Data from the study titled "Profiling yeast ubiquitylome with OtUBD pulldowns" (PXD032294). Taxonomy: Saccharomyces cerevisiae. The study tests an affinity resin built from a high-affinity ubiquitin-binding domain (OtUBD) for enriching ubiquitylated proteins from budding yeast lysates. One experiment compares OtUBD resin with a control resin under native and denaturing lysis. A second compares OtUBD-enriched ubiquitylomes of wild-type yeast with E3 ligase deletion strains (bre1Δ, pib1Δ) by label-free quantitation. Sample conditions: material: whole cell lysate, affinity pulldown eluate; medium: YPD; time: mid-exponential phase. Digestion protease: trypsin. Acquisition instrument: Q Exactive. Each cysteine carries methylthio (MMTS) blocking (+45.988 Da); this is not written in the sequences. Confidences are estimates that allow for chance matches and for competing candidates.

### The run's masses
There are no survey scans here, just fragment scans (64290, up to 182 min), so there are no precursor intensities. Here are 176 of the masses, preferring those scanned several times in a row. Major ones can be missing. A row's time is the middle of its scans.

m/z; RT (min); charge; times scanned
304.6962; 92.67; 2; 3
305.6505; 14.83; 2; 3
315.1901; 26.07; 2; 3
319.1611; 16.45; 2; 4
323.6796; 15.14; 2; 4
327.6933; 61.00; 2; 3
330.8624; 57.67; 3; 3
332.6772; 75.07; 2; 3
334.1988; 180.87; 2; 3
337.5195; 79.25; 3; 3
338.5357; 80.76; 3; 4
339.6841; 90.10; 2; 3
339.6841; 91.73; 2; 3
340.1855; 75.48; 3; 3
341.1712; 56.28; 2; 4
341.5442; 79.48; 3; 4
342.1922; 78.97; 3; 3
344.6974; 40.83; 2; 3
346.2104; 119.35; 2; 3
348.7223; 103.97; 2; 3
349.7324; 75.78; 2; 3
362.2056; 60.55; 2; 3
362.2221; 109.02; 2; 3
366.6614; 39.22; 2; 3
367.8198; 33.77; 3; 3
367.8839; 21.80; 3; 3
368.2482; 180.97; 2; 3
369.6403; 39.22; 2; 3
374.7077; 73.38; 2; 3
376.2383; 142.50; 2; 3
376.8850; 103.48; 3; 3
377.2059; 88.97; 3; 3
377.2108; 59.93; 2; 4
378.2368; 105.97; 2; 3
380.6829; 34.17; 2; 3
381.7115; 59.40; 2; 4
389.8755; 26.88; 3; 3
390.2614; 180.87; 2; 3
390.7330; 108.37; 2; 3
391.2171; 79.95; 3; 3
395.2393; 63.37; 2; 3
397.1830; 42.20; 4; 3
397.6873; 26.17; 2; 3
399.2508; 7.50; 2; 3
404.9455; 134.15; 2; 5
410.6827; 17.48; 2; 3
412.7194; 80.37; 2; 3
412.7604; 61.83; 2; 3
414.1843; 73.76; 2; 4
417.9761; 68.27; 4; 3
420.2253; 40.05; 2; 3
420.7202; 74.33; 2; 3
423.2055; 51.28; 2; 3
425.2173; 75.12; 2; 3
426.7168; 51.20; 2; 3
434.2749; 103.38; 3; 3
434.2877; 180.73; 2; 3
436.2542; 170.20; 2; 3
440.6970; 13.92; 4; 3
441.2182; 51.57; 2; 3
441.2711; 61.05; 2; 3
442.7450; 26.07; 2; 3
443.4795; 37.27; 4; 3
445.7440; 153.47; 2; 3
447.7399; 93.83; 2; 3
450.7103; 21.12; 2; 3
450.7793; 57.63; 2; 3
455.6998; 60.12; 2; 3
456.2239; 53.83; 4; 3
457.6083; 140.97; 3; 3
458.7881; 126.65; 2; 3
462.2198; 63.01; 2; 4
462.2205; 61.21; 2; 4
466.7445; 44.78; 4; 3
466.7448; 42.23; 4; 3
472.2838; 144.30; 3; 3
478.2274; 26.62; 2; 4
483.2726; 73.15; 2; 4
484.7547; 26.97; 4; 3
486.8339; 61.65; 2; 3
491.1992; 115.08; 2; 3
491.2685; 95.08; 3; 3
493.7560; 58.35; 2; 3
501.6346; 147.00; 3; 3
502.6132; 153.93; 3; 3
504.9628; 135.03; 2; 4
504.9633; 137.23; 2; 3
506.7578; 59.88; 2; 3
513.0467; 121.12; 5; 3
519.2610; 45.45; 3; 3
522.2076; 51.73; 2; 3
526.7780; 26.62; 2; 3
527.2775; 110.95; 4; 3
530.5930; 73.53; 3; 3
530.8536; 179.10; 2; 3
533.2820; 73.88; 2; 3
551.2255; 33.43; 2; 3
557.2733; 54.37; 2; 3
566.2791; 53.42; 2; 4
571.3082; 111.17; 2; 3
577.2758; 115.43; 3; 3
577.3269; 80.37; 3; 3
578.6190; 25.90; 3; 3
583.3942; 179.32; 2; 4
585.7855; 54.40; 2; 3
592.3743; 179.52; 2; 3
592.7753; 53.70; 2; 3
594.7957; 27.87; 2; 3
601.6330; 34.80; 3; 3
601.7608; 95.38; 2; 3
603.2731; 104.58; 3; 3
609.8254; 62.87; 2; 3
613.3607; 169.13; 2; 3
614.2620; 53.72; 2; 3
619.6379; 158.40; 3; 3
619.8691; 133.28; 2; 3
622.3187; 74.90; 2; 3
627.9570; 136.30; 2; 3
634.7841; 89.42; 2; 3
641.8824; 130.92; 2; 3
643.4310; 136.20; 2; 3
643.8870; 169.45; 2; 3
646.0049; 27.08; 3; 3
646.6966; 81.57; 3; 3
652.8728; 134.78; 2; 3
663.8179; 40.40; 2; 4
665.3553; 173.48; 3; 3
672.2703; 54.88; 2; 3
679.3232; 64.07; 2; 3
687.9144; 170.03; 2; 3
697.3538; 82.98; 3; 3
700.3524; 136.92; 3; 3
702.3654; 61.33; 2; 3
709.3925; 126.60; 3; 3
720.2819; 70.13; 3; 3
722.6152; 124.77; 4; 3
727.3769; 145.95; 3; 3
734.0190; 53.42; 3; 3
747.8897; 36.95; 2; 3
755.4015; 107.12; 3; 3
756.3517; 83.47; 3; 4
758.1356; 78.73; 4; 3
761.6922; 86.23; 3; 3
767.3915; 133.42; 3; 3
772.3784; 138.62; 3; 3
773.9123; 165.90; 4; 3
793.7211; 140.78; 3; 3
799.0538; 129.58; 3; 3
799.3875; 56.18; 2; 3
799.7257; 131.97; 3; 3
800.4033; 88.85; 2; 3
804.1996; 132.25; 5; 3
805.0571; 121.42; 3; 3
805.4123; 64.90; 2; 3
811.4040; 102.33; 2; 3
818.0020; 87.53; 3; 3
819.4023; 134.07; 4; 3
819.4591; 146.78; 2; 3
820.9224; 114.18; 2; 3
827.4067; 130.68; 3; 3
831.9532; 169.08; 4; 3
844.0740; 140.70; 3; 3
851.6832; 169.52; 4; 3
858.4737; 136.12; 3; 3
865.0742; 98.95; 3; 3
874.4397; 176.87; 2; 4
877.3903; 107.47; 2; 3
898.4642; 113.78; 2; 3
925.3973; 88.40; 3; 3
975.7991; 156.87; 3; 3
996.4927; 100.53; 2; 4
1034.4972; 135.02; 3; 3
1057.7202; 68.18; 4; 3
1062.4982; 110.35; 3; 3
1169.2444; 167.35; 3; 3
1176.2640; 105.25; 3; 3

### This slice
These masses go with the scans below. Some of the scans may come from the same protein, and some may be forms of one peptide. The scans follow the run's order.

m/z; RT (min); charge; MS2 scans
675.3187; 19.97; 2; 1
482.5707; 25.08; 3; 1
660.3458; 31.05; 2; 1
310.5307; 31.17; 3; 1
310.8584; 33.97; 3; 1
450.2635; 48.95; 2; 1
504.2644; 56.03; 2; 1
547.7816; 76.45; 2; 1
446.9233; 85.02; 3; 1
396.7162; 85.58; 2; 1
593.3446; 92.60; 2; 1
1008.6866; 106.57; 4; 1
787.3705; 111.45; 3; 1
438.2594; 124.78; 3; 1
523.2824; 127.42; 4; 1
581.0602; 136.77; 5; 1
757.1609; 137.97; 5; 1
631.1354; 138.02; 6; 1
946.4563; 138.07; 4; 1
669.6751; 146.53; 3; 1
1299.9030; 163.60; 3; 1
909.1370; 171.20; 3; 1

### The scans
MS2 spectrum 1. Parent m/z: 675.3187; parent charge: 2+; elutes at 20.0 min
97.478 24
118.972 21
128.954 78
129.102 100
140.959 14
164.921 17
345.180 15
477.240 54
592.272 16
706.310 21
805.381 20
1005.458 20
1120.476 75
Annotated peaks:
m/z 345.180: b3
m/z 477.240: y5
m/z 592.272: y6
m/z 706.310: y7
m/z 805.381: y8
m/z 1005.458: y10
m/z 1120.476: y11
Sequence: TKDAEVNN[Deamidated]GSSAR
Confidence in the match: 0.98
Other contenders: none found
Protein: Heat shock protein STI1 (STI1, P15705)

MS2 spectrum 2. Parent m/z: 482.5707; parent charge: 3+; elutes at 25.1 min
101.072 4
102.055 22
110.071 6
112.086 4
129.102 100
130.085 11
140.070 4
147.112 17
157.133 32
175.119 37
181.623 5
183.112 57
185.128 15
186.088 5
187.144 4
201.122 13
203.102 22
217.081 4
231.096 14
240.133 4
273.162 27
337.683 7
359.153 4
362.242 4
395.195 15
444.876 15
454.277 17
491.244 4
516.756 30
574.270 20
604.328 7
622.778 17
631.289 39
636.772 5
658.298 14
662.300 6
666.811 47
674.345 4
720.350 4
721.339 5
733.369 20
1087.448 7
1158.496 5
Annotated peaks:
m/z 102.055: immonium E
m/z 112.086: immonium R-17
m/z 157.133: a2
m/z 175.119: y1
m/z 185.128: b2
m/z 186.088: internal-AN
m/z 273.162: y4^2
m/z 337.683: y5^2
m/z 359.153: internal-DKD
m/z 395.195: y6^2
m/z 444.876: y11^3
m/z 516.756: y8^2
m/z 574.270: y9^2
m/z 622.778: y10-17^2
m/z 631.289: y10^2
m/z 658.298: y11-17^2
m/z 666.811: y11^2
Sequence: IANDKDDEVRDR
Confidence in the match: 0.99
Other contenders: none found
Protein: Coatomer subunit gamma (SEC21, P32074)

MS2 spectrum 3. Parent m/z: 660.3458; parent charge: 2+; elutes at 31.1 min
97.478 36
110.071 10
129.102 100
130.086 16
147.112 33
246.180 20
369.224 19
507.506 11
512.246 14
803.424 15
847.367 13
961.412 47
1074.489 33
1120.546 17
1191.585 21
Annotated peaks:
m/z 129.102: y1-18
m/z 130.086: y1-17
m/z 147.112: y1
m/z 246.180: y2
m/z 803.424: y7
m/z 847.367: b8
m/z 961.412: b9
m/z 1074.489: b10
m/z 1120.546: y10
m/z 1191.585: y11
Sequence: KASETSDQNIVK
Confidence in the match: 0.99
Other contenders: none found
Protein: U3 small nucleolar RNA-associated protein 22 (UTP22, P53254)

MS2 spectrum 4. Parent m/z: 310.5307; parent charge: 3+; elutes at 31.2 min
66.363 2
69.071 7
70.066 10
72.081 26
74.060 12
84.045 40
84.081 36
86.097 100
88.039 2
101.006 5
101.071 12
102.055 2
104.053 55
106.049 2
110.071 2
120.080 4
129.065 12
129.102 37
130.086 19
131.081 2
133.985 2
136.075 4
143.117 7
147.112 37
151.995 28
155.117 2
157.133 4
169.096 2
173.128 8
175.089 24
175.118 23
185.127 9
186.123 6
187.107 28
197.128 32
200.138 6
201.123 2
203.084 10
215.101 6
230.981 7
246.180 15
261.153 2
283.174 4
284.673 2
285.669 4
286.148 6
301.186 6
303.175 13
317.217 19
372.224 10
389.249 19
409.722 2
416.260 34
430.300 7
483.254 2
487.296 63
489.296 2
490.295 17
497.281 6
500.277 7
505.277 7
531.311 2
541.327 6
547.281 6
Annotated peaks:
m/z 72.081: immonium V
m/z 74.060: y1^2
m/z 84.045: immonium Q-17
m/z 84.081: immonium K-17
m/z 86.097: immonium L/I
m/z 101.071: immonium Q
m/z 129.102: y1-18
m/z 130.086: y1-17
m/z 147.112: y1
m/z 200.138: b2
m/z 246.180: y2
m/z 283.174: b3-18
m/z 301.186: b3
m/z 317.217: y3
m/z 372.224: b4
m/z 430.300: y4
m/z 483.254: b5-17
m/z 500.277: b5
m/z 541.327: y5-17
Sequence: KATAQIAVK
Confidence in the match: 0.99
Other contenders: none found
Protein: Heat shock protein STI1 (STI1, P15705)

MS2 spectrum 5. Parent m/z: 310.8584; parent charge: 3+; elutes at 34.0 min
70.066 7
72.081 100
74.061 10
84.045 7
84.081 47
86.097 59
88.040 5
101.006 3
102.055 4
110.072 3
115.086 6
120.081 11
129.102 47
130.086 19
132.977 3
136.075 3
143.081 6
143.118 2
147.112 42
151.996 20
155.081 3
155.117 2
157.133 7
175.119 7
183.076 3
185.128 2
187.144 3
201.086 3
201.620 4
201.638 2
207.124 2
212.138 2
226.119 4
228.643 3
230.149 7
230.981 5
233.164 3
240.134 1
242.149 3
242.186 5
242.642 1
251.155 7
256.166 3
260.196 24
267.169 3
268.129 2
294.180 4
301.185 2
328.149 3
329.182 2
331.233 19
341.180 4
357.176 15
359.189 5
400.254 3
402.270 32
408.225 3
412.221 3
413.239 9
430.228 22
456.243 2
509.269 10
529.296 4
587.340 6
Annotated peaks:
m/z 72.081: immonium V
m/z 74.061: y1^2
m/z 84.045: immonium E-18
m/z 84.081: immonium K-17
m/z 86.097: immonium L/I
m/z 102.055: immonium E
m/z 115.086: internal-AA-28
m/z 129.102: y1-18
m/z 130.086: y1-17
m/z 143.081: internal-AA
m/z 147.112: y1
m/z 157.133: internal-AL-28
m/z 183.076: internal-EA-18
m/z 185.128: internal-AL
m/z 201.086: internal-EA
m/z 201.638: y4^2
m/z 212.138: b2-18
m/z 230.149: b2
m/z 242.149: internal-AVA
m/z 242.186: y2-18
m/z 256.166: internal-AAL
m/z 260.196: y2
m/z 329.182: internal-KEA
m/z 331.233: y3
m/z 341.180: b3-18
m/z 359.189: b3
m/z 402.270: y4
m/z 412.221: b4-18
m/z 430.228: b4
m/z 529.296: b5
Sequence: TKEAVAALK
Confidence in the match: 0.99
Other contenders: none found
Protein: Large ribosomal subunit protein uL4A (RPL4A, P10664) (or a close relative)

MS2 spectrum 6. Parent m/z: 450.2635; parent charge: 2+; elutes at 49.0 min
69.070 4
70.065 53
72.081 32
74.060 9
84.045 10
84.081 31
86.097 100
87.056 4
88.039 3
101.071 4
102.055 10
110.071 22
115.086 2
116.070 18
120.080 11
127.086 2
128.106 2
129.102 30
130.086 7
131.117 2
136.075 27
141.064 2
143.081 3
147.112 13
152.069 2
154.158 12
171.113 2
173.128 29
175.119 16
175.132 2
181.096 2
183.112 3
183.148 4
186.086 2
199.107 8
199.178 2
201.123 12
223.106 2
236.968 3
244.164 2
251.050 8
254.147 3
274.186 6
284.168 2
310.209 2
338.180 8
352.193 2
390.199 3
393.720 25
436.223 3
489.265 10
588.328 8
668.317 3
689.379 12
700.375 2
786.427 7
Annotated peaks:
m/z 70.065: immonium P
m/z 72.081: immonium V
m/z 74.060: immonium T
m/z 84.045: immonium Q-17
m/z 84.081: immonium K-17
m/z 86.097: immonium L/I
m/z 88.039: immonium D
m/z 101.071: immonium Q
m/z 129.102: y1-18
m/z 130.086: y1-17
m/z 147.112: y1
m/z 171.113: internal-PT-28
m/z 173.128: internal-TV-28
m/z 181.096: internal-PT-18
m/z 183.112: internal-TV-18
m/z 183.148: a2
m/z 199.107: internal-PT
m/z 201.123: internal-TV
m/z 390.199: y3
m/z 393.720: y7^2
m/z 489.265: y4
m/z 588.328: y5
m/z 689.379: y6
m/z 786.427: y7
Sequence: IPTVVQDK
Confidence in the match: 0.99
Other contenders: none found
Protein: Carboxypeptidase S (CPS1, P27614)

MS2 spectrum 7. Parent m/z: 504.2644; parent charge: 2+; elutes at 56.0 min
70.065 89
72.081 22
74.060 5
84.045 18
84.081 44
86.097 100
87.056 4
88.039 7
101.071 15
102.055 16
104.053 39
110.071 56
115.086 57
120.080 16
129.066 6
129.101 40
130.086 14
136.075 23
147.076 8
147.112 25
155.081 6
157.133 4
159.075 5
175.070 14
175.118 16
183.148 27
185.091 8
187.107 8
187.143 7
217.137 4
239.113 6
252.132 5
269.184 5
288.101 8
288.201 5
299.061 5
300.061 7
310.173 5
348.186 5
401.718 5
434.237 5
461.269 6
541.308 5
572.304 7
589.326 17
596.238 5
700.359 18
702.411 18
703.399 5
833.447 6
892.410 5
Annotated peaks:
m/z 84.045: immonium Q-17
m/z 84.081: immonium K-17
m/z 86.097: immonium L/I
m/z 87.056: immonium N
m/z 101.071: immonium Q
m/z 104.053: immonium M
m/z 129.101: y1-18
m/z 130.086: y1-17
m/z 147.076: a2
m/z 147.112: y1
m/z 175.070: b2
m/z 288.101: b3-18
m/z 348.186: y3
m/z 461.269: y4
m/z 572.304: y5-17
m/z 589.326: y5
m/z 702.411: y6
m/z 833.447: y7
Sequence: SSMIQINSK
Confidence in the match: 0.99
Other contenders: none found
Protein: Protein CFT1 (CFT1, Q06632)

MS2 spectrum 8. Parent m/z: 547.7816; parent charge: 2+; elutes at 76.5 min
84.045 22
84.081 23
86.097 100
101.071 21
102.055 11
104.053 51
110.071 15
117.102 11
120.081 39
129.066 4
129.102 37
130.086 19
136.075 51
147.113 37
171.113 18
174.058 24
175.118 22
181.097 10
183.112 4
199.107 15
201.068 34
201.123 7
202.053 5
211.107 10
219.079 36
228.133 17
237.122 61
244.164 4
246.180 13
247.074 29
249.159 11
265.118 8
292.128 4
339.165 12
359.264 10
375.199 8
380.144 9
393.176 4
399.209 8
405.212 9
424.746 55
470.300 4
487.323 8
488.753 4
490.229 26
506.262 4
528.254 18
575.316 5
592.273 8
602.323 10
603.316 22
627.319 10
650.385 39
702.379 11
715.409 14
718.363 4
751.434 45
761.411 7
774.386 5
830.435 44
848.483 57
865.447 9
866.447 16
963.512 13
Annotated peaks:
m/z 84.045: immonium Q-17
m/z 84.081: immonium K-17
m/z 86.097: immonium L/I
m/z 101.071: immonium Q
m/z 104.053: immonium M
m/z 129.102: y1-18
m/z 130.086: y1-17
m/z 136.075: immonium Y
m/z 147.113: y1
m/z 171.113: internal-PT-28
m/z 181.097: internal-PT-18
m/z 199.107: internal-PT
m/z 219.079: a2
m/z 237.122: internal-TY-28
m/z 244.164: y4^2
m/z 246.180: y2
m/z 247.074: b2
m/z 265.118: internal-TY
m/z 292.128: internal-YQ
m/z 359.264: y3
m/z 393.176: internal-TYQ
m/z 405.212: internal-YQL
m/z 424.746: y7^2
m/z 470.300: y4-17
m/z 487.323: y4
m/z 490.229: internal-PTYQ
m/z 506.262: internal-TYQL
m/z 603.316: internal-PTYQL
m/z 650.385: y5
m/z 702.379: internal-PTYQLV
m/z 751.434: y6
m/z 848.483: y7
m/z 963.512: y8
Sequence: MDPTYQLVK
Confidence in the match: 0.99
Other contenders: none found
Protein: U3 small nucleolar RNA-associated protein 22 (UTP22, P53254)

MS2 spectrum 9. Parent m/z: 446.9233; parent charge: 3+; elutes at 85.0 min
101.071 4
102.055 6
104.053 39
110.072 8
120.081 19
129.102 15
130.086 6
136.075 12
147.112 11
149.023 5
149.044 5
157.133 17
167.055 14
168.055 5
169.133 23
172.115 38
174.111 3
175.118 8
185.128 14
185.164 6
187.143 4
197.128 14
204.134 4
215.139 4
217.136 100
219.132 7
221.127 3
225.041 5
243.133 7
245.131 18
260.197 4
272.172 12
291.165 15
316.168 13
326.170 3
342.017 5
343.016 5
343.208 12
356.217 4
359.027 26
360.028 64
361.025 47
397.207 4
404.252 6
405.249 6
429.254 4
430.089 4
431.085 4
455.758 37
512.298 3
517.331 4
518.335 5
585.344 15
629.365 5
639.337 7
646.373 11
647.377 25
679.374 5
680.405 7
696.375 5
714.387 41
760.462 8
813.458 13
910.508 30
Annotated peaks:
m/z 102.055: immonium E
m/z 104.053: immonium M
m/z 175.118: y1
m/z 217.136: a2
m/z 245.131: b2
m/z 272.172: y2
m/z 316.168: b3
m/z 326.170: internal-PVE
m/z 343.208: y3
m/z 429.254: b4
m/z 455.758: y7^2
m/z 512.298: y8^2
m/z 585.344: y4
m/z 696.375: y5-18
m/z 714.387: y5
m/z 813.458: y6
m/z 910.508: y7
Sequence: MIALPVEK[GG]APR
Confidence in the match: 0.90
Other contenders: none found
Protein: Carboxypeptidase S (CPS1, P27614)

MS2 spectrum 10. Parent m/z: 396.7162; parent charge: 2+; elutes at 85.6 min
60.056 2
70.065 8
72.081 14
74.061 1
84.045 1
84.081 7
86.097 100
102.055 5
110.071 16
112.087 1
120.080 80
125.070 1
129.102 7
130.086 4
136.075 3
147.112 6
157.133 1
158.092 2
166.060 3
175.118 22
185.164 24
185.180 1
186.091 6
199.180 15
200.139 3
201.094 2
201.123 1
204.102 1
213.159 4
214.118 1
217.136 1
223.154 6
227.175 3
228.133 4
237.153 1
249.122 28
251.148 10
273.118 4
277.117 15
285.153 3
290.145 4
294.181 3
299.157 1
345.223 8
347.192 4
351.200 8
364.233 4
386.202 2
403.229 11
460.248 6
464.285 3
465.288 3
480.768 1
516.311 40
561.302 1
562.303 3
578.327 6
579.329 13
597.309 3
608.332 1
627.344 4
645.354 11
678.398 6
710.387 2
Annotated peaks: nothing assigned
Sequence: no confident match

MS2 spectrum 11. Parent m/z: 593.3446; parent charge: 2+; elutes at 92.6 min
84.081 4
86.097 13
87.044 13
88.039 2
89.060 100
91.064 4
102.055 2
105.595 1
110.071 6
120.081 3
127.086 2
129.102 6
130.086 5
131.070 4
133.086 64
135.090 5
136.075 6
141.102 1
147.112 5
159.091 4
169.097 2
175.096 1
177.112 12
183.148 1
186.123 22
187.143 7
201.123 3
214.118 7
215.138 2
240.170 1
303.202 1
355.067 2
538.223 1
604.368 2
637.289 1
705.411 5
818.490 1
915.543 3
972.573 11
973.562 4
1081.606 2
Annotated peaks:
m/z 84.081: immonium K-17
m/z 86.097: immonium L/I
m/z 129.102: y1-18
m/z 130.086: y1-17
m/z 147.112: y1
m/z 186.123: a2
m/z 214.118: b2
m/z 303.202: y3
m/z 604.368: y6
m/z 705.411: y7
m/z 818.490: y8
m/z 915.543: y9
m/z 972.573: y10
Sequence: NVGPITSLTVGK
Confidence in the match: 0.99
Other contenders: none found
Protein: Protein CFT1 (CFT1, Q06632)

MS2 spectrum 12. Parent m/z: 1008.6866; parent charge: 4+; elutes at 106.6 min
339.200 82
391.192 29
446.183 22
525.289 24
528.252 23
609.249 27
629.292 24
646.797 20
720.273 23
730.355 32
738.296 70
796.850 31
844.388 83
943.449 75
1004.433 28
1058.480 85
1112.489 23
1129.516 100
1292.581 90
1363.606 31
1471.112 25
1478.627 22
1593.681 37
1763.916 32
Annotated peaks:
m/z 339.200: internal-PIQ
m/z 391.192: y3
m/z 446.183: b4
m/z 528.252: y4
m/z 609.249: b5
m/z 629.292: y5
m/z 646.797: y11^2
m/z 720.273: b6-18
m/z 730.355: y6
m/z 738.296: b6
m/z 796.850: y14^2
m/z 844.388: y7
m/z 943.449: y8
m/z 1004.433: y18^2
m/z 1058.480: y9
m/z 1112.489: y10-17
m/z 1129.516: y10
m/z 1292.581: y11
m/z 1363.606: y12
m/z 1478.627: y13
m/z 1593.681: b13
Sequence: TSQEYEPIQWSDESQTNNDSVNDAYADVNTTHESR as its M+1 isotope
Confidence in the match: 0.95
Other contenders: none found
Protein: Manganese transporter SMF2 (SMF2, P38778)

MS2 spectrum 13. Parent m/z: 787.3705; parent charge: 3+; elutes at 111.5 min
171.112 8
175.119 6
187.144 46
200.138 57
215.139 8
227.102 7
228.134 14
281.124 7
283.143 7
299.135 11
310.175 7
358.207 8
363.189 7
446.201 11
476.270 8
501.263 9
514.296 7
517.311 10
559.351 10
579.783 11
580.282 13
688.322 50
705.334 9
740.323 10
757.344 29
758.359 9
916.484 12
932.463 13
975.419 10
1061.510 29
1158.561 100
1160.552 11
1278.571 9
Annotated peaks:
m/z 187.144: internal-IT-28
m/z 200.138: a2
m/z 215.139: internal-IT
m/z 227.102: internal-PE
m/z 228.134: b2
m/z 281.124: internal-PSN-18
m/z 299.135: internal-PSN
m/z 363.189: y3
m/z 446.201: internal-PSNF
m/z 476.270: y4
m/z 579.783: y10^2
m/z 580.282: y10^2 M+1
m/z 705.334: y6
m/z 740.323: b7-17
m/z 757.344: b7
m/z 932.463: y8
m/z 1061.510: y9
m/z 1158.561: y10
Sequence: NITNDQAPSNFPENLNDLSEK
Confidence in the match: 0.90
Other contenders: none found
Protein: U3 small nucleolar RNA-associated protein 22 (UTP22, P53254)

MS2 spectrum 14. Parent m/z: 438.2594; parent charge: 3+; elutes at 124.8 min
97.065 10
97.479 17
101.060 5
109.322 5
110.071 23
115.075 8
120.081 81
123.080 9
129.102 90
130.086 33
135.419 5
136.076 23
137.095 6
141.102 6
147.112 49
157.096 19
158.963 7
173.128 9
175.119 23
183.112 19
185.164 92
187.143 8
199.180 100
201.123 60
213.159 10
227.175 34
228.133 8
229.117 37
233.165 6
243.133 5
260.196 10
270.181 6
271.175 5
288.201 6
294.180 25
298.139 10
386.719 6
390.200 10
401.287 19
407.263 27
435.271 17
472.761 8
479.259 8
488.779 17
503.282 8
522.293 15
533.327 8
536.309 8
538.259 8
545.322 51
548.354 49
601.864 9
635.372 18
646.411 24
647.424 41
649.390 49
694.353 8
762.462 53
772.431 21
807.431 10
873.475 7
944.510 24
Annotated peaks:
m/z 110.071: immonium H
m/z 120.081: immonium F
m/z 129.102: y1-18
m/z 130.086: y1-17
m/z 147.112: y1
m/z 185.164: a2
m/z 213.159: b2
m/z 228.133: internal-GVA
m/z 270.181: b3
m/z 294.180: y2
m/z 386.719: y6^2
m/z 407.263: y3
m/z 472.761: y8^2
m/z 479.259: internal-HLDL
m/z 522.293: y4
m/z 635.372: y5
m/z 772.431: y6
m/z 873.475: y7
m/z 944.510: y8
Sequence: VLGVATHLDLFK
Confidence in the match: 0.99
Other contenders: none found
Protein: Ribosome biogenesis protein BMS1 (BMS1, Q08965)

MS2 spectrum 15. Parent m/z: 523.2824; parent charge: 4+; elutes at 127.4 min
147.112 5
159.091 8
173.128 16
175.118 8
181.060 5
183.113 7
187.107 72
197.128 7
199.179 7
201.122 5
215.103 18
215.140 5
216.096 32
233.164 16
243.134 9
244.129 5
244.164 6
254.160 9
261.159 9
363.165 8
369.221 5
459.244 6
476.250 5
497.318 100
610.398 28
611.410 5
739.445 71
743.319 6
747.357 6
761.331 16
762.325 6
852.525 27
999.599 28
Annotated peaks: nothing assigned
Sequence: none found

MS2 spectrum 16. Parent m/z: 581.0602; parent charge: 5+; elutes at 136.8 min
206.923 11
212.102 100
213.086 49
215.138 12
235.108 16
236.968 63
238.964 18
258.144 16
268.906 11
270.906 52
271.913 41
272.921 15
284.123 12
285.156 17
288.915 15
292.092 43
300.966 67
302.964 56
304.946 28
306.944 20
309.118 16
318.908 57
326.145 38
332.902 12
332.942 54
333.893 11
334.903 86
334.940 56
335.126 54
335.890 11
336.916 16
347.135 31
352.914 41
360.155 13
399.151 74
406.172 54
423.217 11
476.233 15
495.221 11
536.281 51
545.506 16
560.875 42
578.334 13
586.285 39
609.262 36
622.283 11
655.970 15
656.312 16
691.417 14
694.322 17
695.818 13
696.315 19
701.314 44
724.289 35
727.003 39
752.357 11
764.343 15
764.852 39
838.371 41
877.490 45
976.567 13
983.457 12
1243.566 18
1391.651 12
Annotated peaks:
m/z 212.102: b2
m/z 258.144: y2-18
m/z 284.123: internal-PAD
m/z 309.118: b3-17
m/z 326.145: b3
m/z 360.155: internal-PDF
m/z 399.151: internal-PADD
m/z 406.172: b4-17
m/z 423.217: y3
m/z 476.233: y7^2
m/z 495.221: internal-ELHD
m/z 586.285: y4
m/z 609.262: b6
m/z 622.283: y9^2
m/z 655.970: y14^3
m/z 694.322: y15^3
m/z 695.818: y10^2
m/z 696.315: y10^2 M+1
m/z 701.314: y5
m/z 724.289: b7
m/z 764.343: y11^2
m/z 838.371: y6
m/z 983.457: y14^2
m/z 1243.566: y9
Sequence: NPNPADDPDFYKHFYELHDYFEK
Confidence in the match: 0.99
Other contenders: none found
Protein: Carboxypeptidase S (CPS1, P27614)

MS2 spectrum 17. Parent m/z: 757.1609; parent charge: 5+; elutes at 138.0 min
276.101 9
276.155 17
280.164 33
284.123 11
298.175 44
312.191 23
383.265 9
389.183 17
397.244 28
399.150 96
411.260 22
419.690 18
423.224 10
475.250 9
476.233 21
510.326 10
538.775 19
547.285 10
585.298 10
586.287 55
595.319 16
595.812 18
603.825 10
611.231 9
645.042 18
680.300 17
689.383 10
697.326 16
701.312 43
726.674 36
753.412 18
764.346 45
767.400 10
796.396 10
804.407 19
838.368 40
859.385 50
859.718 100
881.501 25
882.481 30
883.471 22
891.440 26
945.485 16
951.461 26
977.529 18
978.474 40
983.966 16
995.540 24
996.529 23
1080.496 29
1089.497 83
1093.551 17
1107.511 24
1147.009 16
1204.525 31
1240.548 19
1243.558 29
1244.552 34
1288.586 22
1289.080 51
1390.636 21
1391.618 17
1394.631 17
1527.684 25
Relative to scan 16, this peptide measures about 880.50 Da heavier. The peaks in common include that scan's y3, y4, y5, y6, y7^2, y9 and y11^2.
Annotated peaks:
m/z 276.155: y2
m/z 280.164: internal-PTV-18
m/z 284.123: internal-PAD
m/z 298.175: internal-PTV
m/z 312.191: b3
m/z 383.265: a4
m/z 397.244: internal-PTVV
m/z 399.150: internal-PADD
m/z 411.260: b4
m/z 419.690: y6^2
m/z 423.224: y3
m/z 476.233: y7^2
m/z 510.326: b5
m/z 586.287: y4
m/z 595.319: b11-17^2
m/z 603.825: b11^2
m/z 611.231: internal-PADDPD
m/z 701.312: y5
m/z 726.674: y16^3
m/z 753.412: b7
m/z 764.346: y11^2
m/z 838.368: y6
m/z 859.385: y20^3
m/z 859.718: y20^3 M+1
m/z 881.501: b8
m/z 951.461: y7
m/z 977.529: b9-18
m/z 995.540: b9
m/z 1080.496: y8
m/z 1089.497: y16^2
m/z 1147.009: y17^2
m/z 1204.525: y18^2
m/z 1243.558: y9
m/z 1244.552: y9 M+1
m/z 1288.586: y20^2
m/z 1289.080: y20^2 M+1
m/z 1390.636: y10
m/z 1527.684: y11
Sequence: IPTVVQDKNPNPADDPDFYKHFYELHDYFEK
Confidence in the match: 0.99
Other contenders: none found
Protein: Carboxypeptidase S (CPS1, P27614)

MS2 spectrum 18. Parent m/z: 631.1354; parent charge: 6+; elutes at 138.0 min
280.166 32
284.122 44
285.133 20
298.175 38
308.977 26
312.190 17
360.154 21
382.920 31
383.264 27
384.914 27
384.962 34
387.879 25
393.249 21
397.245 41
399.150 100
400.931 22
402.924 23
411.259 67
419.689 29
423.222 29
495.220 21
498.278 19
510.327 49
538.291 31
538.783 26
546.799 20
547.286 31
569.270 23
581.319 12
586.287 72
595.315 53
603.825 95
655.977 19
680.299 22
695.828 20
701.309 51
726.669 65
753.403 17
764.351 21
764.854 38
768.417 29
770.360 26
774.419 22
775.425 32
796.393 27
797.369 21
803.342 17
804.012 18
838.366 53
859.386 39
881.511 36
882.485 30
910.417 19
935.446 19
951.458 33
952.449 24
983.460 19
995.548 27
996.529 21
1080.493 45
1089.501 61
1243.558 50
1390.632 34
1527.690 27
Same neutral mass as scan 17, at another charge and at about the same time. Shared peaks include scan 17's y8, y9, y10, y11, y11^2, y16^2, y16^3 and y20^3.
Annotated peaks:
m/z 280.166: internal-PTV-18
m/z 284.122: internal-PAD
m/z 285.133: y4-17^2
m/z 298.175: internal-PTV
m/z 312.190: b3
m/z 360.154: internal-PDF
m/z 383.264: a4
m/z 393.249: b4-18
m/z 397.245: internal-PTVV
m/z 399.150: internal-PADD
m/z 411.259: b4
m/z 419.689: y6^2
m/z 423.222: y3
m/z 495.220: internal-ELHD
m/z 498.278: b9^2
m/z 510.327: b5
m/z 538.291: b10-17^2
m/z 546.799: b10^2
m/z 586.287: y4
m/z 595.315: b11-17^2
m/z 603.825: b11^2
m/z 655.977: y14^3
m/z 695.828: y10^2
m/z 701.309: y5
m/z 726.669: y16^3
m/z 753.403: b7
m/z 764.351: y11^2
m/z 764.854: y11^2 M+1
m/z 803.342: y18^3
m/z 838.366: y6
m/z 859.386: y20^3
m/z 881.511: b8
m/z 951.458: y7
m/z 983.460: y14^2
m/z 995.548: b9
m/z 1080.493: y8
m/z 1089.501: y16^2
m/z 1243.558: y9
m/z 1390.632: y10
m/z 1527.690: y11
Sequence: IPTVVQDKNPNPADDPDFYKHFYELHDYFEK
Confidence in the match: 0.99
Other contenders: none found
Protein: Carboxypeptidase S (CPS1, P27614)

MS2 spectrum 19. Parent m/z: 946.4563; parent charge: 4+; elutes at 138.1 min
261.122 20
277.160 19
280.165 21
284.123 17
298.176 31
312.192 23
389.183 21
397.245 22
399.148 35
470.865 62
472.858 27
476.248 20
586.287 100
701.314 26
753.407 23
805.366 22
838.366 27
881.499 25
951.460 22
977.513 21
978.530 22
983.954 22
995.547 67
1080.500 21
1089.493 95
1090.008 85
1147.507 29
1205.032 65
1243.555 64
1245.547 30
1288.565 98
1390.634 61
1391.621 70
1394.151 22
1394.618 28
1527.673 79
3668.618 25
Annotated peaks:
m/z 280.165: internal-PTV-18
m/z 284.123: internal-PAD
m/z 298.176: internal-PTV
m/z 312.192: b3
m/z 397.245: internal-PTVV
m/z 399.148: internal-PADD
m/z 586.287: y4
m/z 701.314: y5
m/z 753.407: b7
m/z 838.366: y6
m/z 881.499: b8
m/z 951.460: y7
m/z 978.530: b9-17
m/z 995.547: b9
m/z 1080.500: y8
m/z 1089.493: y16^2
m/z 1243.555: y9
m/z 1288.565: y20^2
m/z 1390.634: y10
m/z 1527.673: y11
m/z 3668.618: y30
Sequence: IPTVVQDKNPNPADDPDFYKHFYELHDYFEK as its M+1 isotope
Confidence in the match: 0.75
Other contenders: IPTVVQDKNPN[Deamidated]PADDPDFYKHFYELHDYFEK 0.10
Protein: Carboxypeptidase S (CPS1, P27614)

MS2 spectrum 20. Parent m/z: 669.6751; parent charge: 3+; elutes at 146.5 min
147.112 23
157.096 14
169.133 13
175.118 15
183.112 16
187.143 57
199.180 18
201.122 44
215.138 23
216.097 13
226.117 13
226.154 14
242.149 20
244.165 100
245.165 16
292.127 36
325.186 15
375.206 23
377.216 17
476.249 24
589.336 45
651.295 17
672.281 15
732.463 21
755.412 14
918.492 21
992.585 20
Annotated peaks:
m/z 147.112: y1
m/z 226.154: y2-18
m/z 242.149: b3
m/z 244.165: y2
m/z 375.206: y3
m/z 476.249: y4
m/z 589.336: y5
m/z 918.492: y8
Sequence: AGIYQPN[Deamidated]GSSIDTLLTMPK
Confidence in the match: 0.85
Other contenders: none found
Protein: U3 small nucleolar RNA-associated protein 22 (UTP22, P53254)

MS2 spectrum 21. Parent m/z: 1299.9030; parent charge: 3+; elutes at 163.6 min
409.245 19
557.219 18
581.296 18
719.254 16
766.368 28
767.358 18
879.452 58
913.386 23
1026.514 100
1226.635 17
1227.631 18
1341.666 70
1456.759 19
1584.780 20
Annotated peaks:
m/z 409.245: y3
m/z 557.219: internal-PDTNE
m/z 581.296: y5
m/z 766.368: y7
m/z 879.452: y8
m/z 913.386: b8
m/z 1026.514: y9
m/z 1226.635: y11
m/z 1227.631: y11 M+1
m/z 1341.666: y12
Sequence: EINPDTNEPFDGDEGFQDEYEIDSIFLNAGDYVK as its M+2 isotope
Confidence in the match: 0.50
Other contenders: none found
Protein: Coatomer subunit gamma (SEC21, P32074), if the peptide is right

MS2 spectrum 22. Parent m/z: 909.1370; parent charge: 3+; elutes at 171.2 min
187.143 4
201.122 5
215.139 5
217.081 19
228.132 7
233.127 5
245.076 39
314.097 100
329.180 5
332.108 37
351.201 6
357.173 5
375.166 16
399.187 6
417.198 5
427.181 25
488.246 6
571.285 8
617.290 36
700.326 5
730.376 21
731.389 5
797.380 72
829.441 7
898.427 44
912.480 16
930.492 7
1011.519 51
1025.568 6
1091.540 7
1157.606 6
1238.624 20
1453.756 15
Annotated peaks:
m/z 187.143: internal-TL-28
m/z 201.122: internal-SI
m/z 215.139: internal-TL
m/z 217.081: a2
m/z 228.132: internal-NL
m/z 245.076: b2
m/z 314.097: b3-18
m/z 329.180: internal-TLN
m/z 332.108: b3
m/z 351.201: y3
m/z 357.173: internal-NLE
m/z 375.166: internal-PYN
m/z 427.181: b4-18
m/z 488.246: internal-IPYN
m/z 571.285: y5
m/z 617.290: internal-PYNLE
m/z 700.326: y6
m/z 730.376: internal-PYNLEI
m/z 797.380: y7
m/z 898.427: y8
m/z 1011.519: y9
Sequence: DESIPYNLEIVTLNILTPEGYGFK
Confidence in the match: 0.90
Other contenders: none found
Protein: U3 small nucleolar RNA-associated protein 22 (UTP22, P53254)

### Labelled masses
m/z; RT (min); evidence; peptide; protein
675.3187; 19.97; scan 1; TKDAEVNN[Deamidated]GSSAR; STI1
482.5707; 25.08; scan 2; IANDKDDEVRDR; SEC21
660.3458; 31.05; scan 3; KASETSDQNIVK; UTP22
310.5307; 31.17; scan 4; KATAQIAVK; STI1
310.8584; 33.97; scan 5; TKEAVAALK; RPL4A (or a close relative)
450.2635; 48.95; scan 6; IPTVVQDK; CPS1
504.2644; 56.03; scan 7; SSMIQINSK; CFT1
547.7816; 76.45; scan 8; MDPTYQLVK; UTP22
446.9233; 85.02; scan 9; MIALPVEK[GG]APR; CPS1
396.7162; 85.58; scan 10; not assigned; -
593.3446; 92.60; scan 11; NVGPITSLTVGK; CFT1
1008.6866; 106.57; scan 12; TSQEYEPIQWSDESQTNNDSVNDAYADVNTTHESR as its M+1 isotope; SMF2
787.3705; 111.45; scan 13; NITNDQAPSNFPENLNDLSEK; UTP22
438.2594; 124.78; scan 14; VLGVATHLDLFK; BMS1
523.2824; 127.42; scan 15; not assigned; -
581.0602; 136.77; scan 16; NPNPADDPDFYKHFYELHDYFEK; CPS1
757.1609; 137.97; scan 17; IPTVVQDKNPNPADDPDFYKHFYELHDYFEK; CPS1
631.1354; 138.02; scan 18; IPTVVQDKNPNPADDPDFYKHFYELHDYFEK; CPS1
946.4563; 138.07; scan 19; IPTVVQDKNPNPADDPDFYKHFYELHDYFEK as its M+1 isotope (uncertain); CPS1
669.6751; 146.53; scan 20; AGIYQPN[Deamidated]GSSIDTLLTMPK; UTP22
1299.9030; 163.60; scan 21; EINPDTNEPFDGDEGFQDEYEIDSIFLNAGDYVK as its M+2 isotope (uncertain); SEC21, if the peptide is right
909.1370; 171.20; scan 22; DESIPYNLEIVTLNILTPEGYGFK; UTP22

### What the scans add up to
- Scans 1 and 4: 2 peptides of Heat shock protein STI1 (STI1, P15705). These scans cover residues 470-478 and 492-504 of its 589 residues.
- Scans 3, 8, 13, 20 and 22: 5 peptides of U3 small nucleolar RNA-associated protein 22 (UTP22, P53254). These scans cover residues 8-19, 193-211, 828-851 and 1122-1151 of its 1237 residues.
- Scans 6, 9, 16, 17, 18 and 19: 4 peptides of Carboxypeptidase S (CPS1, P27614). These scans cover residues 1-11 and 100-130 of its 576 residues.
- Scans 7 and 11: 2 peptides of Protein CFT1 (CFT1, Q06632). These scans cover residues 507-518 and 1020-1028 of its 1357 residues.